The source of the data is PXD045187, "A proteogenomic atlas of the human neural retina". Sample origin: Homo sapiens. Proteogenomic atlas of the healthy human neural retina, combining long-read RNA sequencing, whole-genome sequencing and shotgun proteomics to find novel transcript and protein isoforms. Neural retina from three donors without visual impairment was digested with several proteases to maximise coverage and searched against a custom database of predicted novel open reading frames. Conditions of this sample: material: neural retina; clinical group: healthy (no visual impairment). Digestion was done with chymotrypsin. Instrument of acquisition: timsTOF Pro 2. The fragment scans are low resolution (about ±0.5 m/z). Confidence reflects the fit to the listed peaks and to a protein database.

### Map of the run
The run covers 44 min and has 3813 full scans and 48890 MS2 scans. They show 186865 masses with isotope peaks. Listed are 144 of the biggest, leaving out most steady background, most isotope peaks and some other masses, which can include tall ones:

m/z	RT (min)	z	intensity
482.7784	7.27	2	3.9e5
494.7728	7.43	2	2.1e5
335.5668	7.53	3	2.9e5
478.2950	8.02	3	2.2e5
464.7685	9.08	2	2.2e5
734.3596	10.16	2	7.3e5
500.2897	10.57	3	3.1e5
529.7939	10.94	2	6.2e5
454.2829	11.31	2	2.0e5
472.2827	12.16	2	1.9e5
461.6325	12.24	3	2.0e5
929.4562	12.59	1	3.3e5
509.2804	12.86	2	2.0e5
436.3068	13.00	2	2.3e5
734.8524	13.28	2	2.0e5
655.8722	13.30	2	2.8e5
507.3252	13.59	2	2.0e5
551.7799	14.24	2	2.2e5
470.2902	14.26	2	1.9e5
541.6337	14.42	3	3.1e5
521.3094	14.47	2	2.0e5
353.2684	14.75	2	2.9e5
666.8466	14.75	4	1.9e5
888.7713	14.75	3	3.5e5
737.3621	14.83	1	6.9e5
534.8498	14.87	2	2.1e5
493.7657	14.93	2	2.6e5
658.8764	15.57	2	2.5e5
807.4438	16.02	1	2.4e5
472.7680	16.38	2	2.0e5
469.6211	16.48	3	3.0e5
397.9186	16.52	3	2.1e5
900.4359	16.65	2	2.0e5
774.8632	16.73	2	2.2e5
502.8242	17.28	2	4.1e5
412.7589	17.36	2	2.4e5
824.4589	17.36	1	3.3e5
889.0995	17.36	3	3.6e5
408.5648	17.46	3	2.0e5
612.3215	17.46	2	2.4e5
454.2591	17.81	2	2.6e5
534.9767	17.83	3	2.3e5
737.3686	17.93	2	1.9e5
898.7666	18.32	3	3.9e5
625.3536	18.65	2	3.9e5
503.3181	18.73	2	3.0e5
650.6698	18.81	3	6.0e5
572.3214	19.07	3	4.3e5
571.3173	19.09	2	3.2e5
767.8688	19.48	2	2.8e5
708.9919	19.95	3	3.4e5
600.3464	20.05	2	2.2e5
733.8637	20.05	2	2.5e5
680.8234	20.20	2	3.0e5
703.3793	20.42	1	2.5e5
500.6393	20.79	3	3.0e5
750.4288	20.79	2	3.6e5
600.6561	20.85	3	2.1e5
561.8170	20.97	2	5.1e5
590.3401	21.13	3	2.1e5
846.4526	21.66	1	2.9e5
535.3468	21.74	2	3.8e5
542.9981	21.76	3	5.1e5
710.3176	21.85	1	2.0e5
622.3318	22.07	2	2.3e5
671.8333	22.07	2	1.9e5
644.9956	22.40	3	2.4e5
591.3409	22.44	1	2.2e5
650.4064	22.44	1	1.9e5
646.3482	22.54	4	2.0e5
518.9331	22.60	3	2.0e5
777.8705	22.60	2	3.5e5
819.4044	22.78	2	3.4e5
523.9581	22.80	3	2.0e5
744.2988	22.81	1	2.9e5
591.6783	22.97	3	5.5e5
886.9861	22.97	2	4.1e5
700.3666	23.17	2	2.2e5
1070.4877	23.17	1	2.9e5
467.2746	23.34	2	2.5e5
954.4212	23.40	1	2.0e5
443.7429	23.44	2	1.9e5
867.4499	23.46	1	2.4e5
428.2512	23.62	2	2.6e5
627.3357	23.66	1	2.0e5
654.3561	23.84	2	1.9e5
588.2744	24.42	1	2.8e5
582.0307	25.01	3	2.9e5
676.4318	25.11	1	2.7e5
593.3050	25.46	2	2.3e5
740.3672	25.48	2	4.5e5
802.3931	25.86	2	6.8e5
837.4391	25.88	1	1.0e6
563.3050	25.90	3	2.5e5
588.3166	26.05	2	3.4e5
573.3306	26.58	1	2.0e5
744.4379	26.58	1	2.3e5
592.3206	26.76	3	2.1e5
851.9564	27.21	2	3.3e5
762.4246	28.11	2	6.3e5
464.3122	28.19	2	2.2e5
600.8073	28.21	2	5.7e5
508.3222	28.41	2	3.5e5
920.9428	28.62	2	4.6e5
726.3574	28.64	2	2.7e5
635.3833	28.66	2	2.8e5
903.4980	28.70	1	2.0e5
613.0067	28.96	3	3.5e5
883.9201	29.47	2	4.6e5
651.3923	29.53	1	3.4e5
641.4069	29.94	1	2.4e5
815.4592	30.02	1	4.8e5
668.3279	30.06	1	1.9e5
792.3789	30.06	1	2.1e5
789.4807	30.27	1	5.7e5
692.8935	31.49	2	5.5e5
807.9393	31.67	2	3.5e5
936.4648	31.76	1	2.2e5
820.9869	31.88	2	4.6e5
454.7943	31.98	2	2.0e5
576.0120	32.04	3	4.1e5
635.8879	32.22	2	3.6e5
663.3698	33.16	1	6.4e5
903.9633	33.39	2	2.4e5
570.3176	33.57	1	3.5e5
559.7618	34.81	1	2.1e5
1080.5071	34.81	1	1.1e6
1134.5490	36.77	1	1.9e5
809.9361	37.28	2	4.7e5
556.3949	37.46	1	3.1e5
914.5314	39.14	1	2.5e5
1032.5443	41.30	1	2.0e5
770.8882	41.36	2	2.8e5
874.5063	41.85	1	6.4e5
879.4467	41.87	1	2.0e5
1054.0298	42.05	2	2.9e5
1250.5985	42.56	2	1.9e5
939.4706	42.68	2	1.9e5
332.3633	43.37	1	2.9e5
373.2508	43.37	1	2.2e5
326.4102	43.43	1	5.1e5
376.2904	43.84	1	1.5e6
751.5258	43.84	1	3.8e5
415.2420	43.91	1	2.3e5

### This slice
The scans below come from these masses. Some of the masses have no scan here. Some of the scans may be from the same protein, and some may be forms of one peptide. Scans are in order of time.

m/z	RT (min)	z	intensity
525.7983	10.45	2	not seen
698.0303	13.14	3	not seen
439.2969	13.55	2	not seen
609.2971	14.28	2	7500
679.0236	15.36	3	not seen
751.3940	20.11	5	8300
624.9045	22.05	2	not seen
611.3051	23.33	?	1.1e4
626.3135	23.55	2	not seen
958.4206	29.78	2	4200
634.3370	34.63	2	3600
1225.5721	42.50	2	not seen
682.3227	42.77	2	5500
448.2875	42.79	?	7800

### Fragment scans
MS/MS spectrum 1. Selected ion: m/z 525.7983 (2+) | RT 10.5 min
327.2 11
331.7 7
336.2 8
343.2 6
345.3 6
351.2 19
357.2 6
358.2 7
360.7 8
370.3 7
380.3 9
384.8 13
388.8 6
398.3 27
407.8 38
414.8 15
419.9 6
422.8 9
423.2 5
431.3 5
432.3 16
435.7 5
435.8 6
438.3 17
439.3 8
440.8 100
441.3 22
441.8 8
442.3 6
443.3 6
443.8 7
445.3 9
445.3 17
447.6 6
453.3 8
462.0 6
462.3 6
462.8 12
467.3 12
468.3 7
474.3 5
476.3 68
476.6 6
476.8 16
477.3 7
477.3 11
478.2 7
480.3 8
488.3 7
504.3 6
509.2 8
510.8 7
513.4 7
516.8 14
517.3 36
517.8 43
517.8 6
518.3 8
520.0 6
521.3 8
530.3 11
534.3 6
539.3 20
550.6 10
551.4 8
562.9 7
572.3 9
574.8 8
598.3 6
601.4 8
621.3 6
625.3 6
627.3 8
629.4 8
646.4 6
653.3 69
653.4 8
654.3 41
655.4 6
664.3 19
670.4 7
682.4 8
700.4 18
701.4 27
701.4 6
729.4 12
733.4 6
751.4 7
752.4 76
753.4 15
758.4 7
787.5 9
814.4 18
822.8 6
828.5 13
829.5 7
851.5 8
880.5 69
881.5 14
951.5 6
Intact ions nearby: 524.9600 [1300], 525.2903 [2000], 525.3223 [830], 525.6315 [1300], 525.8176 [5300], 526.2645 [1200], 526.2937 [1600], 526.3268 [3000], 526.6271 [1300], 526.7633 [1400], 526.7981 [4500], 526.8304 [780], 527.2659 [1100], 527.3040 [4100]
Peak annotations:
351.2,y3 +KGF
438.3,y4 +S
539.3,y5 +T
653.3,y6 +N
327.2,y6^2+
752.4,y7 +V
880.5,y8 +K
440.8,y8^2+
951.5,y9 +A
476.3,y9^2+
398.3,b4
700.4,b7 +NTS
828.5,b8 +K
521.3,y5-H2O
380.3,b4-H2O
682.4,b7-H2O
370.3,a4
516.8,prec-H2O^2+
753.4,y7 13C
829.5,b8 13C
881.5,y8 13C
Putative peptide: VAKVNTSKGF (high, 99%)
Source protein: Adenylate kinase isoenzyme 1 (AK1, P00568)

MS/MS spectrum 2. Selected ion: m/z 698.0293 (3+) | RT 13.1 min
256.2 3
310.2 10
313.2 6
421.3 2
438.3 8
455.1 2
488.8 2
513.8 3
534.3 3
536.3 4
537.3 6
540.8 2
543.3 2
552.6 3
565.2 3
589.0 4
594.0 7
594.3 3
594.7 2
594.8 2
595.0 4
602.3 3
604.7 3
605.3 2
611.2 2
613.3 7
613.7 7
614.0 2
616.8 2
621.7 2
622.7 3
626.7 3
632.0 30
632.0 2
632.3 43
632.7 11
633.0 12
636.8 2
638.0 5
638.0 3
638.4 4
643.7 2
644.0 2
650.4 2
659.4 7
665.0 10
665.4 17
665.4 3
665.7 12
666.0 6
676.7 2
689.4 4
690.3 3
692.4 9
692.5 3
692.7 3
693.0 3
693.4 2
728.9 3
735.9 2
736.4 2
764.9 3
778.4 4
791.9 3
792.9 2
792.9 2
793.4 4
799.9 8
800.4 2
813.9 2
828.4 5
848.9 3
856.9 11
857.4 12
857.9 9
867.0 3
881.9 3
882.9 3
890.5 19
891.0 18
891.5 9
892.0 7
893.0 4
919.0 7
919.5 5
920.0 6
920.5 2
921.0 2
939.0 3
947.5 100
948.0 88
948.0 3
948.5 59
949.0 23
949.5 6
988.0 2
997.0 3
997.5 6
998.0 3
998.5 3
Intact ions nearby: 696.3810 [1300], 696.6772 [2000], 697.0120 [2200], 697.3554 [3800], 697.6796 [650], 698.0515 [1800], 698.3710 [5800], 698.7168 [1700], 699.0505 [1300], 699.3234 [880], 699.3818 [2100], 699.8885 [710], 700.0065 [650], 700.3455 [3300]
Peak annotations:
310.2,y2 +KY
438.3,y3 +Q
537.3,y4 +V
650.4,y5 +I
891.0,y16^2+
947.5,y18^2+ +GG
665.4,y19^3+ +V
256.2,b3 +VVG
313.2,b4 +G
632.3,y5-H2O or y18^3+
692.4,prec-H2O^3+
Putative peptide: VVGGPGSGKGTQC[Carbamidomethyl]EKIVQKY (high, 99%)
Source protein: Adenylate kinase isoenzyme 1 (AK1, P00568)

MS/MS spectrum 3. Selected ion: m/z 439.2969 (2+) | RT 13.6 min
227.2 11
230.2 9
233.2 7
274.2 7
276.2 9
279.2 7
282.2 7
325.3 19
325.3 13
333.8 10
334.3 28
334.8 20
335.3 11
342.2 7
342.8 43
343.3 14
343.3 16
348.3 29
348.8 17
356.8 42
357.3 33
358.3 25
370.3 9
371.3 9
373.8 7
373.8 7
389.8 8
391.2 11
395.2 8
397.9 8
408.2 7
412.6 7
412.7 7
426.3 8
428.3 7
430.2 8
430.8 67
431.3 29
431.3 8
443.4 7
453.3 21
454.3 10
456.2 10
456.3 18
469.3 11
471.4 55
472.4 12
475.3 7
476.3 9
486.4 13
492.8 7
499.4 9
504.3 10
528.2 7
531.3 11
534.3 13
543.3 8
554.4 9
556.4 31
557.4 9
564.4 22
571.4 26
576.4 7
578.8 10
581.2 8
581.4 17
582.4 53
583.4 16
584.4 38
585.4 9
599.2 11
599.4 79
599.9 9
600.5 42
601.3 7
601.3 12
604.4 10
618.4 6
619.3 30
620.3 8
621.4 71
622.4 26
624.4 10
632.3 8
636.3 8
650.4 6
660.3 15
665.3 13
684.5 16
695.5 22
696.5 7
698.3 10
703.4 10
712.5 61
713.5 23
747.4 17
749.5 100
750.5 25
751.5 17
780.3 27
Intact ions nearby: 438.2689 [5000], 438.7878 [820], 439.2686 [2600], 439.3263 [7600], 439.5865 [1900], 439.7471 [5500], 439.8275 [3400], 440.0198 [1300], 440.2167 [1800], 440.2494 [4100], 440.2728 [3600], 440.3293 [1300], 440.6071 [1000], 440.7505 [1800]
Peak annotations:
279.2,y2 +IF
621.4,y5 +TKI
749.5,y6 +K
358.3,b3 +KKT
486.4,b4 +K
599.4,b5 +I
712.5,b6 +I
356.8,b6^2+
604.4,y5-NH3
469.3,b4-NH3
581.4,b5-H2O
582.4,b5-NH3
695.5,b6-NH3
430.2,prec-H2O^2+
583.4,b5-NH3 13C
622.4,y5 13C
696.5,b6-NH3 13C
713.5,b6 13C
750.5,y6 13C
Putative peptide: KKTKIIF (fairly high, 95%)
Source protein: Adenylate kinase isoenzyme 1 (AK1, P00568)

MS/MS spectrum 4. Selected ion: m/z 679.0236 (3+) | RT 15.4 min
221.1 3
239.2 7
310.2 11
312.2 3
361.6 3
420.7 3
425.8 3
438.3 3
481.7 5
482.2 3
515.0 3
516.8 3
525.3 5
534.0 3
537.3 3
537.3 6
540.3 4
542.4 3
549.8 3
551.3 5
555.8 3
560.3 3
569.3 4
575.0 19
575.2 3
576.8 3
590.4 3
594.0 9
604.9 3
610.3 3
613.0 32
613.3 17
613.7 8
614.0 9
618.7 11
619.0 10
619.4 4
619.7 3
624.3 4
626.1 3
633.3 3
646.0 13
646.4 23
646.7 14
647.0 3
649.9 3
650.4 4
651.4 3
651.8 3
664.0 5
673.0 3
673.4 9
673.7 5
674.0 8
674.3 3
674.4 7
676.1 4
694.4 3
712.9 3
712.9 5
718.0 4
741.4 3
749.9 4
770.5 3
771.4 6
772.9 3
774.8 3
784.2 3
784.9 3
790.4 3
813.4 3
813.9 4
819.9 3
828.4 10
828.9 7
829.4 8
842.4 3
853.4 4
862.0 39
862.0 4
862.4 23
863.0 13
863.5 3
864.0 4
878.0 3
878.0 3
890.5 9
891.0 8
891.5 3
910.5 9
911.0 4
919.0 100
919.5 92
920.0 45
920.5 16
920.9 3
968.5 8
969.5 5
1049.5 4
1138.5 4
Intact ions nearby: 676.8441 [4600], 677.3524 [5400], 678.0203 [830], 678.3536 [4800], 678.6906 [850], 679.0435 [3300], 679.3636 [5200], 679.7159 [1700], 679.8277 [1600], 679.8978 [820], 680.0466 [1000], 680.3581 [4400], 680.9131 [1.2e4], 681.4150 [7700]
Compared with scan 2, this peptide measures about 57.02 Da lighter. Recurring here: that scan's y2, y3, y4 and y5. Shifted by that mass, divided by the ion's charge: that scan's y16^2+ to 862.0, y18^2+ to 919.0, y19^3+ to 646.4.
Peak annotations:
310.2,y2 +KY
438.3,y3 +Q
537.3,y4 +V
650.4,y5 +I
1138.5,y9
862.0,y16^2+
575.0,y16^3+
594.0,y17^3+ +G
919.0,y18^2+ +G
613.0,y18^3+
646.4,y19^3+ +V
618.7,b19^3+
890.5,y17^2+ or y7-NH3
910.5,y18-NH3^2+ or y18-H2O^2+
673.4,prec-H2O^3+
Putative peptide: VVGGPGSGKGTQCEKIVQKY (high, 99%)
Source protein: Adenylate kinase isoenzyme 1 (AK1, P00568)

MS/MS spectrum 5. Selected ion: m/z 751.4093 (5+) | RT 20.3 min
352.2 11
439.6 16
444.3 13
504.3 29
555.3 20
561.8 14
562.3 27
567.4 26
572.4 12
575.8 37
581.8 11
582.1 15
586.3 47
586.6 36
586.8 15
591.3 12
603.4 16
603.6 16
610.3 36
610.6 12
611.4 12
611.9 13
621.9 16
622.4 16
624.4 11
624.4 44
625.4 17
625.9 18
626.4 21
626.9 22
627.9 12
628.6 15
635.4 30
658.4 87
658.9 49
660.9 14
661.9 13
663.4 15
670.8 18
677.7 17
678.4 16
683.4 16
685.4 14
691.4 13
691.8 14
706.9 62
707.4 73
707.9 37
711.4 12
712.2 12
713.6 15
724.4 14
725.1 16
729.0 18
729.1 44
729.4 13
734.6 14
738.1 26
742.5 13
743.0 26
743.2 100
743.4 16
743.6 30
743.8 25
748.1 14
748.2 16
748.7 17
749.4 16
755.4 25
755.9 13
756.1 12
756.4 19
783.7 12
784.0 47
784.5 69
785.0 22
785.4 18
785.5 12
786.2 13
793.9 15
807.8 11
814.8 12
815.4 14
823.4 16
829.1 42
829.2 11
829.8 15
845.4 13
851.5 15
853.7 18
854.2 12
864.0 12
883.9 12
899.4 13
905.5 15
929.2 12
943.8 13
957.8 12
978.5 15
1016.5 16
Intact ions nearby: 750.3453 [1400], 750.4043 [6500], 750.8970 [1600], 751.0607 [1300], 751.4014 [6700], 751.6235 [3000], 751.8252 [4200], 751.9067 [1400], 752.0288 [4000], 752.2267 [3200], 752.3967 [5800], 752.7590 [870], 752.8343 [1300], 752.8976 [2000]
Peak annotations: none
Putative peptide: no reliable match

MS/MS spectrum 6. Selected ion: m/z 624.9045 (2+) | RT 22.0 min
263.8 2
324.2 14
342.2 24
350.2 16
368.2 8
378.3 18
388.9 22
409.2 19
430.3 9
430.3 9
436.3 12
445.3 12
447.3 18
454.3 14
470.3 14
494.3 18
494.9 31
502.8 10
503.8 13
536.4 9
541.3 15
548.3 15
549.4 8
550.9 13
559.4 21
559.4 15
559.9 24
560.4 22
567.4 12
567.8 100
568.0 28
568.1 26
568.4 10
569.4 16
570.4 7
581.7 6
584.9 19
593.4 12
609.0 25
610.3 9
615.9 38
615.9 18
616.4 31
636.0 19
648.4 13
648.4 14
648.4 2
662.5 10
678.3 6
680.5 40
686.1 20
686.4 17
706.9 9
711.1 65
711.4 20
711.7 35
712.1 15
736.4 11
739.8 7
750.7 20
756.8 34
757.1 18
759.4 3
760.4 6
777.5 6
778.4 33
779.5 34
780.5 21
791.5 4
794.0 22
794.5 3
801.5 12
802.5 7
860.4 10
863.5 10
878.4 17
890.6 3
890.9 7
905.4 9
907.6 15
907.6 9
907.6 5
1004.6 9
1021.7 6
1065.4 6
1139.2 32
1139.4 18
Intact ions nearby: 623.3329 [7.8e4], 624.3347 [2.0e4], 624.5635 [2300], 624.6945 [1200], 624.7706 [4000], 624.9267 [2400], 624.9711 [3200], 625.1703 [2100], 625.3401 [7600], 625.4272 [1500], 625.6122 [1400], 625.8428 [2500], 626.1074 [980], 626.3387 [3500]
Peak annotations:
430.3,y4
567.4,y5 +H
680.5,y6 +I
779.5,y7 +V
907.6,y8 +K
454.3,y8^2+
560.4,y10^2+ +VI
342.2,b3 +EVI
470.3,b4 +K
569.4,b5 +V
1004.6,b9
890.6,y8-NH3
324.2,b3-H2O
801.5,b7-H2O
791.5,a7
615.9,prec-H2O^2+
570.4,b5 13C
780.5,y7 13C
Putative peptide: EVIKVIHGKLL (high, 99%)
Source protein: GTP-binding protein Rheb (RHEB, Q15382)

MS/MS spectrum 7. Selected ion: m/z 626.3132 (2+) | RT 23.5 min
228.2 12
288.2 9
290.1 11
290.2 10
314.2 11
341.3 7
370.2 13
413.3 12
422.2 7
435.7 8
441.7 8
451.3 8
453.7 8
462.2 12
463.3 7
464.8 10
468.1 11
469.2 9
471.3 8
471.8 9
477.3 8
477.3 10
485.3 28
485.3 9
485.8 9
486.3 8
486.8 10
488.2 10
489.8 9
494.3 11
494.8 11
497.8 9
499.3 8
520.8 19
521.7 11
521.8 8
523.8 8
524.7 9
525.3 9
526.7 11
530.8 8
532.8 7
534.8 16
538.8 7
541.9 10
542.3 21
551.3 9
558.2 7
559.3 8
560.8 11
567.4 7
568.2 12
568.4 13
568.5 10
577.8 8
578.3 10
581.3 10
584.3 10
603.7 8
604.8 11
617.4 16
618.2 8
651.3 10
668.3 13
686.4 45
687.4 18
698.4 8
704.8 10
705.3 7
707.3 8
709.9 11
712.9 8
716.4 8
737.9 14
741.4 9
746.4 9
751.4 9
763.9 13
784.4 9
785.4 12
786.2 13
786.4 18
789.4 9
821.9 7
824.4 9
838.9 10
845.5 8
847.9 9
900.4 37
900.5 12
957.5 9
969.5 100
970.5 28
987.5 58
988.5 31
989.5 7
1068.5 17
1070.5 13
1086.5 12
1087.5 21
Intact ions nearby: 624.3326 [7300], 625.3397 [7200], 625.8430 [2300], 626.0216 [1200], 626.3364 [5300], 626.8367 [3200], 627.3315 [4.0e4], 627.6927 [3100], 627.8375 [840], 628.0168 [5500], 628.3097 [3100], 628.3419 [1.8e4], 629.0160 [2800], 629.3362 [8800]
Peak annotations:
228.2,b2 +KV
413.3,b4 +NA
542.3,b5 +E
686.4,b7 +GS
785.4,b8 +V
900.4,b9 +D
987.5,b10 +S
1086.5,b11 +V
525.3,b5-NH3
581.3,b6-H2O
668.3,b7-H2O
969.5,b10-H2O
1068.5,b11-H2O
314.2,a3
617.4,prec-H2O^2+
687.4,b7 13C
988.5,b10 13C
Putative peptide: KVNAEGSVDSVF (high, 99%)
Source protein: Adenylate kinase isoenzyme 1 (AK1, P00568)

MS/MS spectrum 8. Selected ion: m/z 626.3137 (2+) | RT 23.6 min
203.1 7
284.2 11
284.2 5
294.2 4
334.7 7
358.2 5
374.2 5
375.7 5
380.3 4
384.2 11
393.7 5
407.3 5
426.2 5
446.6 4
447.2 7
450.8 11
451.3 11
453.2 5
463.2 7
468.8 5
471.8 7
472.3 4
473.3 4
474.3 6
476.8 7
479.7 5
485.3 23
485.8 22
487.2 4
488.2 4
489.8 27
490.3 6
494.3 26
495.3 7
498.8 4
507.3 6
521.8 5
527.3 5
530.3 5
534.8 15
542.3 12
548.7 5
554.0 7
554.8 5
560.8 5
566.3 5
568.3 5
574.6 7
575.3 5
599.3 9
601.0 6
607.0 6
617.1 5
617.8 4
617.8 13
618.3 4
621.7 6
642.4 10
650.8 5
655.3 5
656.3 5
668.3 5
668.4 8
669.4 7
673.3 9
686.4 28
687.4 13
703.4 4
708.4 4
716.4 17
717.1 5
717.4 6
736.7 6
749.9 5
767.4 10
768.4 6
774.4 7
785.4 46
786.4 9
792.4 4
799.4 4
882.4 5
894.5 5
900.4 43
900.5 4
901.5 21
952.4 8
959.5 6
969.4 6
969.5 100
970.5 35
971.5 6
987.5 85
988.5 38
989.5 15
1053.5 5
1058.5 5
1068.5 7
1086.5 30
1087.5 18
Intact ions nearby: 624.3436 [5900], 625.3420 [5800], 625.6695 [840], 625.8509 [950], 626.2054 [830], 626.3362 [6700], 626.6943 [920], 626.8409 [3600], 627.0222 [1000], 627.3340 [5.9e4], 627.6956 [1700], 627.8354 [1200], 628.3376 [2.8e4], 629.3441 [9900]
The same precursor as scan 7 and at about the same time. The peaks in common include scan 7's b5, b7, b8, b9, b10 and b11.
Peak annotations:
566.3,y5
542.3,b5
599.3,b6 +G
686.4,b7 +S
785.4,b8 +V
900.4,b9 +D
450.8,b9^2+
987.5,b10 +S
494.3,b10^2+
1086.5,b11 +V
668.4,b7-H2O
767.4,b8-H2O
882.4,b9-H2O
969.5,b10-H2O
1068.5,b11-H2O
687.4,b7 13C
786.4,b8 13C
970.5,b10-H2O 13C
988.5,b10 13C
1087.5,b11 13C
Putative peptide: KVNAEGSVDSVF (high, 99%)
Source protein: Adenylate kinase isoenzyme 1 (AK1, P00568)

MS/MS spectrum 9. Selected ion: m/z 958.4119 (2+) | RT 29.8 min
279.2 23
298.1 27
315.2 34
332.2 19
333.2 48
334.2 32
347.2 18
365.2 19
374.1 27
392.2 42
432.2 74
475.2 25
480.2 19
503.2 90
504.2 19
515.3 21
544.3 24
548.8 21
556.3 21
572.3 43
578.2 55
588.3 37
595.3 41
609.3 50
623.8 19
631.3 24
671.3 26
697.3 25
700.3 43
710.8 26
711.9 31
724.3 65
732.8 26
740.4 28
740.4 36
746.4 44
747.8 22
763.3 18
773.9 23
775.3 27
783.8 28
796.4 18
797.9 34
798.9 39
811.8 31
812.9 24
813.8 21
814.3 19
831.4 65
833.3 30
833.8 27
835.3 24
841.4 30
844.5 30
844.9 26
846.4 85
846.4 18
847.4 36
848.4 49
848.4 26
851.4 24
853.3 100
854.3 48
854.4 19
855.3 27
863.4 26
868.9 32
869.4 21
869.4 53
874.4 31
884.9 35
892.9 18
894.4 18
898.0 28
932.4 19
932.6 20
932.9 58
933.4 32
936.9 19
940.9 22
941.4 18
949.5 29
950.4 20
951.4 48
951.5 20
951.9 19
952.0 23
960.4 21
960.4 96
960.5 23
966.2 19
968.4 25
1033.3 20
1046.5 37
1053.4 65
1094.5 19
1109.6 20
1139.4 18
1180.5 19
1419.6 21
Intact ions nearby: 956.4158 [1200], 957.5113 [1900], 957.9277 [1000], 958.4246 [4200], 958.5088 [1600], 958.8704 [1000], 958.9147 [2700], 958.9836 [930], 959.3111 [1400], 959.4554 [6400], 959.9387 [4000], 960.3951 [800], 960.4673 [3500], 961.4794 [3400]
Peak annotations:
334.2,y3 +TTL
609.3,y6 +SST
740.4,y7 +M
841.4,y8 +T
572.3,b5
700.3,b6 +Q
831.4,b7 +M
960.4,b8 +E
814.3,b7-NH3
315.2,a3
544.3,a5
932.4,a8
949.5,prec-H2O^2+
Putative peptide: DVQTQQMEDTMSSTTTL (fairly high, 90%)
Source protein: Charged multivesicular body protein 1b (CHMP1B, Q7LBR1)

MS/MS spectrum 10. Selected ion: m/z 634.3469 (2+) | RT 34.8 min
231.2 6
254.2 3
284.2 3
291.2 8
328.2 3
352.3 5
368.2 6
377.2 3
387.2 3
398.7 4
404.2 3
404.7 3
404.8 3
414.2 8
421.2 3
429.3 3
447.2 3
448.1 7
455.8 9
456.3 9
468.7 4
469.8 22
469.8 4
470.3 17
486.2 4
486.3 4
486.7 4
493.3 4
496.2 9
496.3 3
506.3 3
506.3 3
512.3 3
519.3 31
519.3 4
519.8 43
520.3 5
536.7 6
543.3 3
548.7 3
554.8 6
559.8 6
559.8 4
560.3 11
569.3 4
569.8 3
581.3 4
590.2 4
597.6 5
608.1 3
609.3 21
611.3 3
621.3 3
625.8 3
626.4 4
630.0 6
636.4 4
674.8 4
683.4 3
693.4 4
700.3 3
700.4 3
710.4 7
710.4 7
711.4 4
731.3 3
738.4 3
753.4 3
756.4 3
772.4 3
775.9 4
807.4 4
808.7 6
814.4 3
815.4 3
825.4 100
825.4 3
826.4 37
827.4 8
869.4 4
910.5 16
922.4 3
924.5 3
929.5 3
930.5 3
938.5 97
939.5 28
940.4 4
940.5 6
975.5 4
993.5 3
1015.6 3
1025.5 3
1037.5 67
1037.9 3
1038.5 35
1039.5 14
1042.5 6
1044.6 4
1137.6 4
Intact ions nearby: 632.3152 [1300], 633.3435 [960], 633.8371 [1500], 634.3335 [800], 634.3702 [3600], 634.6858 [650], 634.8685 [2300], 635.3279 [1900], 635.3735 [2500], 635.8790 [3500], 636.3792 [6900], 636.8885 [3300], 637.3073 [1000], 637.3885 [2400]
Peak annotations:
231.2,y2 +VL
772.4,y7
368.2,b3 +THE
496.2,b5 +AG
609.3,b6 +I
710.4,b7 +T
825.4,b8 +D
938.5,b9 +I
469.8,b9^2+
1037.5,b10 +V
519.3,b10^2+
421.2,b4-H2O
807.4,b8-H2O
910.5,a9
939.5,b9 13C
Putative peptide: THEAGITDIVVL (high, 99%)
Source protein: Guanosine-3',5'-bis(diphosphate) 3'-pyrophosphohydrolase MESH1 (HDDC3, Q8N4P3)

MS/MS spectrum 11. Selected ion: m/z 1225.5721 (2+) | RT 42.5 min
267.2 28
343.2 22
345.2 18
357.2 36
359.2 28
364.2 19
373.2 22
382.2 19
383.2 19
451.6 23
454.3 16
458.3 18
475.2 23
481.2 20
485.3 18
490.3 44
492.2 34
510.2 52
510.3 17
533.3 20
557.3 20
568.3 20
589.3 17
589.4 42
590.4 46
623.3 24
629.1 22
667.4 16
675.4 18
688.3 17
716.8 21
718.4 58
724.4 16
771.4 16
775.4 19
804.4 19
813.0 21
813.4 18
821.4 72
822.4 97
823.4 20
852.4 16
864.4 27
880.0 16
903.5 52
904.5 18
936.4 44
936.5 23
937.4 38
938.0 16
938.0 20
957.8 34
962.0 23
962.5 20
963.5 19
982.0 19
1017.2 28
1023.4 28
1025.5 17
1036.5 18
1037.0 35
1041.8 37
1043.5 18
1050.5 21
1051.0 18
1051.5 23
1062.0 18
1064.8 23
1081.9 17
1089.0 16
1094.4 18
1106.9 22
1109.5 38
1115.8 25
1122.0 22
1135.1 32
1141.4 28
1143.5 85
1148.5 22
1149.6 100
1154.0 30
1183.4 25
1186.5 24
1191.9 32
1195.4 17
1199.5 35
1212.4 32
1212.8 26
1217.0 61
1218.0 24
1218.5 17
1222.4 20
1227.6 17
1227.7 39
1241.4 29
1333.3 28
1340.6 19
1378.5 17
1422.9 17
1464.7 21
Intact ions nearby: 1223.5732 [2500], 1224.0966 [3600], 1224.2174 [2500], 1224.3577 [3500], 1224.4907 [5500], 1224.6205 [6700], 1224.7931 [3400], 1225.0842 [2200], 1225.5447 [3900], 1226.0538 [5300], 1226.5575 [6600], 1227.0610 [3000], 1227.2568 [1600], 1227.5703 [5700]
Peak annotations:
267.2,y2 +TF
510.2,y4 +EN
623.3,y5 +I
724.4,y6 +T
821.4,y7 +P
936.4,y8 +D
1186.5,y10 +SY
343.2,b3 +TIQ
490.3,b4 +F
589.4,b5 +V
718.4,b6 +E
775.4,b7 +G
903.5,b8 +Q
1050.5,b9 +F
1149.6,b10 +V
364.2,y3-NH3
492.2,y4-H2O
804.4,y7-NH3
1217.0,prec-H2O^2+
904.5,b8 13C
Putative peptide: TIQFVEGQFVDSYDPTIENTF (high, 99%)
Source protein: GTP-binding protein Rheb (RHEB, Q15382)

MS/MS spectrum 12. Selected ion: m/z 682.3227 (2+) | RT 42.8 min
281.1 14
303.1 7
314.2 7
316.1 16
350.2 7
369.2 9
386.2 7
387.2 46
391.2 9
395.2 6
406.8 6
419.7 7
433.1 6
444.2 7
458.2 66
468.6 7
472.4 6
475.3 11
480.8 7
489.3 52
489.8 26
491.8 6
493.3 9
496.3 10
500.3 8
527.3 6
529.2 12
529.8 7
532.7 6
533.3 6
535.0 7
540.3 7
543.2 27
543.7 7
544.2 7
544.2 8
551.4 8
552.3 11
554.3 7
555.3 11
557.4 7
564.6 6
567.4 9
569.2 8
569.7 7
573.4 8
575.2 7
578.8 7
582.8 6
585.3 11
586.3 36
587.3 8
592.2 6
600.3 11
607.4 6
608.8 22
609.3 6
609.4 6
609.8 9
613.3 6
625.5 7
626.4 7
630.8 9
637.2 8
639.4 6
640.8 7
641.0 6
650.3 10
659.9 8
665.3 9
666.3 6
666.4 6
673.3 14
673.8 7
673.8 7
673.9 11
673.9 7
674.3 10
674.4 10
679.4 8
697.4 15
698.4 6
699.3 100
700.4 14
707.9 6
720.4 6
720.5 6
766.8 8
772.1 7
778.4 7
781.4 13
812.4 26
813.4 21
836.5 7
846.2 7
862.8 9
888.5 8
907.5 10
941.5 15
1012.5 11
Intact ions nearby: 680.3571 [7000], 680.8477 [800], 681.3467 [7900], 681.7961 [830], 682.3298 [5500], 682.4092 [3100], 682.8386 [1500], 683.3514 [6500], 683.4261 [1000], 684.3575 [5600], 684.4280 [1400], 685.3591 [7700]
Peak annotations:
281.1,y2 +DF
552.3,y5 +EAA
665.3,y6 +L
778.4,y7 +L
316.1,b3 +[Acetyl]-GSE
387.2,b4 +A
458.2,b5 +A
586.3,b6 +Q
699.3,b7 +L
812.4,b8 +L
941.5,b9 +E
1012.5,b10 +A
888.5,y8-H2O
369.2,b4-H2O
673.3,prec-H2O^2+
587.3,b6 13C
700.4,b7 13C
Putative peptide: [Acetyl]-GSEAAQLLEAADF (high, 99%)
Source protein: Guanosine-3',5'-bis(diphosphate) 3'-pyrophosphohydrolase MESH1 (HDDC3, Q8N4P3)

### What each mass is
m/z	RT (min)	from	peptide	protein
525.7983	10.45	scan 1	VAKVNTSKGF	AK1
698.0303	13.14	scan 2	VVGGPGSGKGTQC[Carbamidomethyl]EKIVQKY	AK1
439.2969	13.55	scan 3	KKTKIIF	AK1
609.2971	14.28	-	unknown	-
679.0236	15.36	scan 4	VVGGPGSGKGTQCEKIVQKY	AK1
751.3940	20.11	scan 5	unknown	-
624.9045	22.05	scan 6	EVIKVIHGKLL	RHEB
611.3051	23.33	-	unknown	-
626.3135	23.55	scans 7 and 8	KVNAEGSVDSVF	AK1
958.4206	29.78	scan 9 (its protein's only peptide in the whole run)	DVQTQQMEDTMSSTTTL	CHMP1B (rests on one peptide)
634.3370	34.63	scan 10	THEAGITDIVVL	HDDC3
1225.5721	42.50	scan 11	TIQFVEGQFVDSYDPTIENTF	RHEB
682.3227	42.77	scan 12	[Acetyl]-GSEAAQLLEAADF	HDDC3
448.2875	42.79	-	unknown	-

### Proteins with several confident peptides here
- Scans 1, 2, 3, 4, 7 and 8: 4 peptides of Adenylate kinase isoenzyme 1 (AK1, P00568). These scans cover residues 6-32, 81-90 and 172-183 of its 194 residues.
- Scans 6 and 11: 2 peptides of GTP-binding protein Rheb (RHEB, Q15382). These scans cover residues 23-43 and 94-104 of its 184 residues.
- Scans 10 and 12: 2 peptides of Guanosine-3',5'-bis(diphosphate) 3'-pyrophosphohydrolase MESH1 (HDDC3, Q8N4P3). These scans cover residues 2-14 and 44-55 of its 179 residues.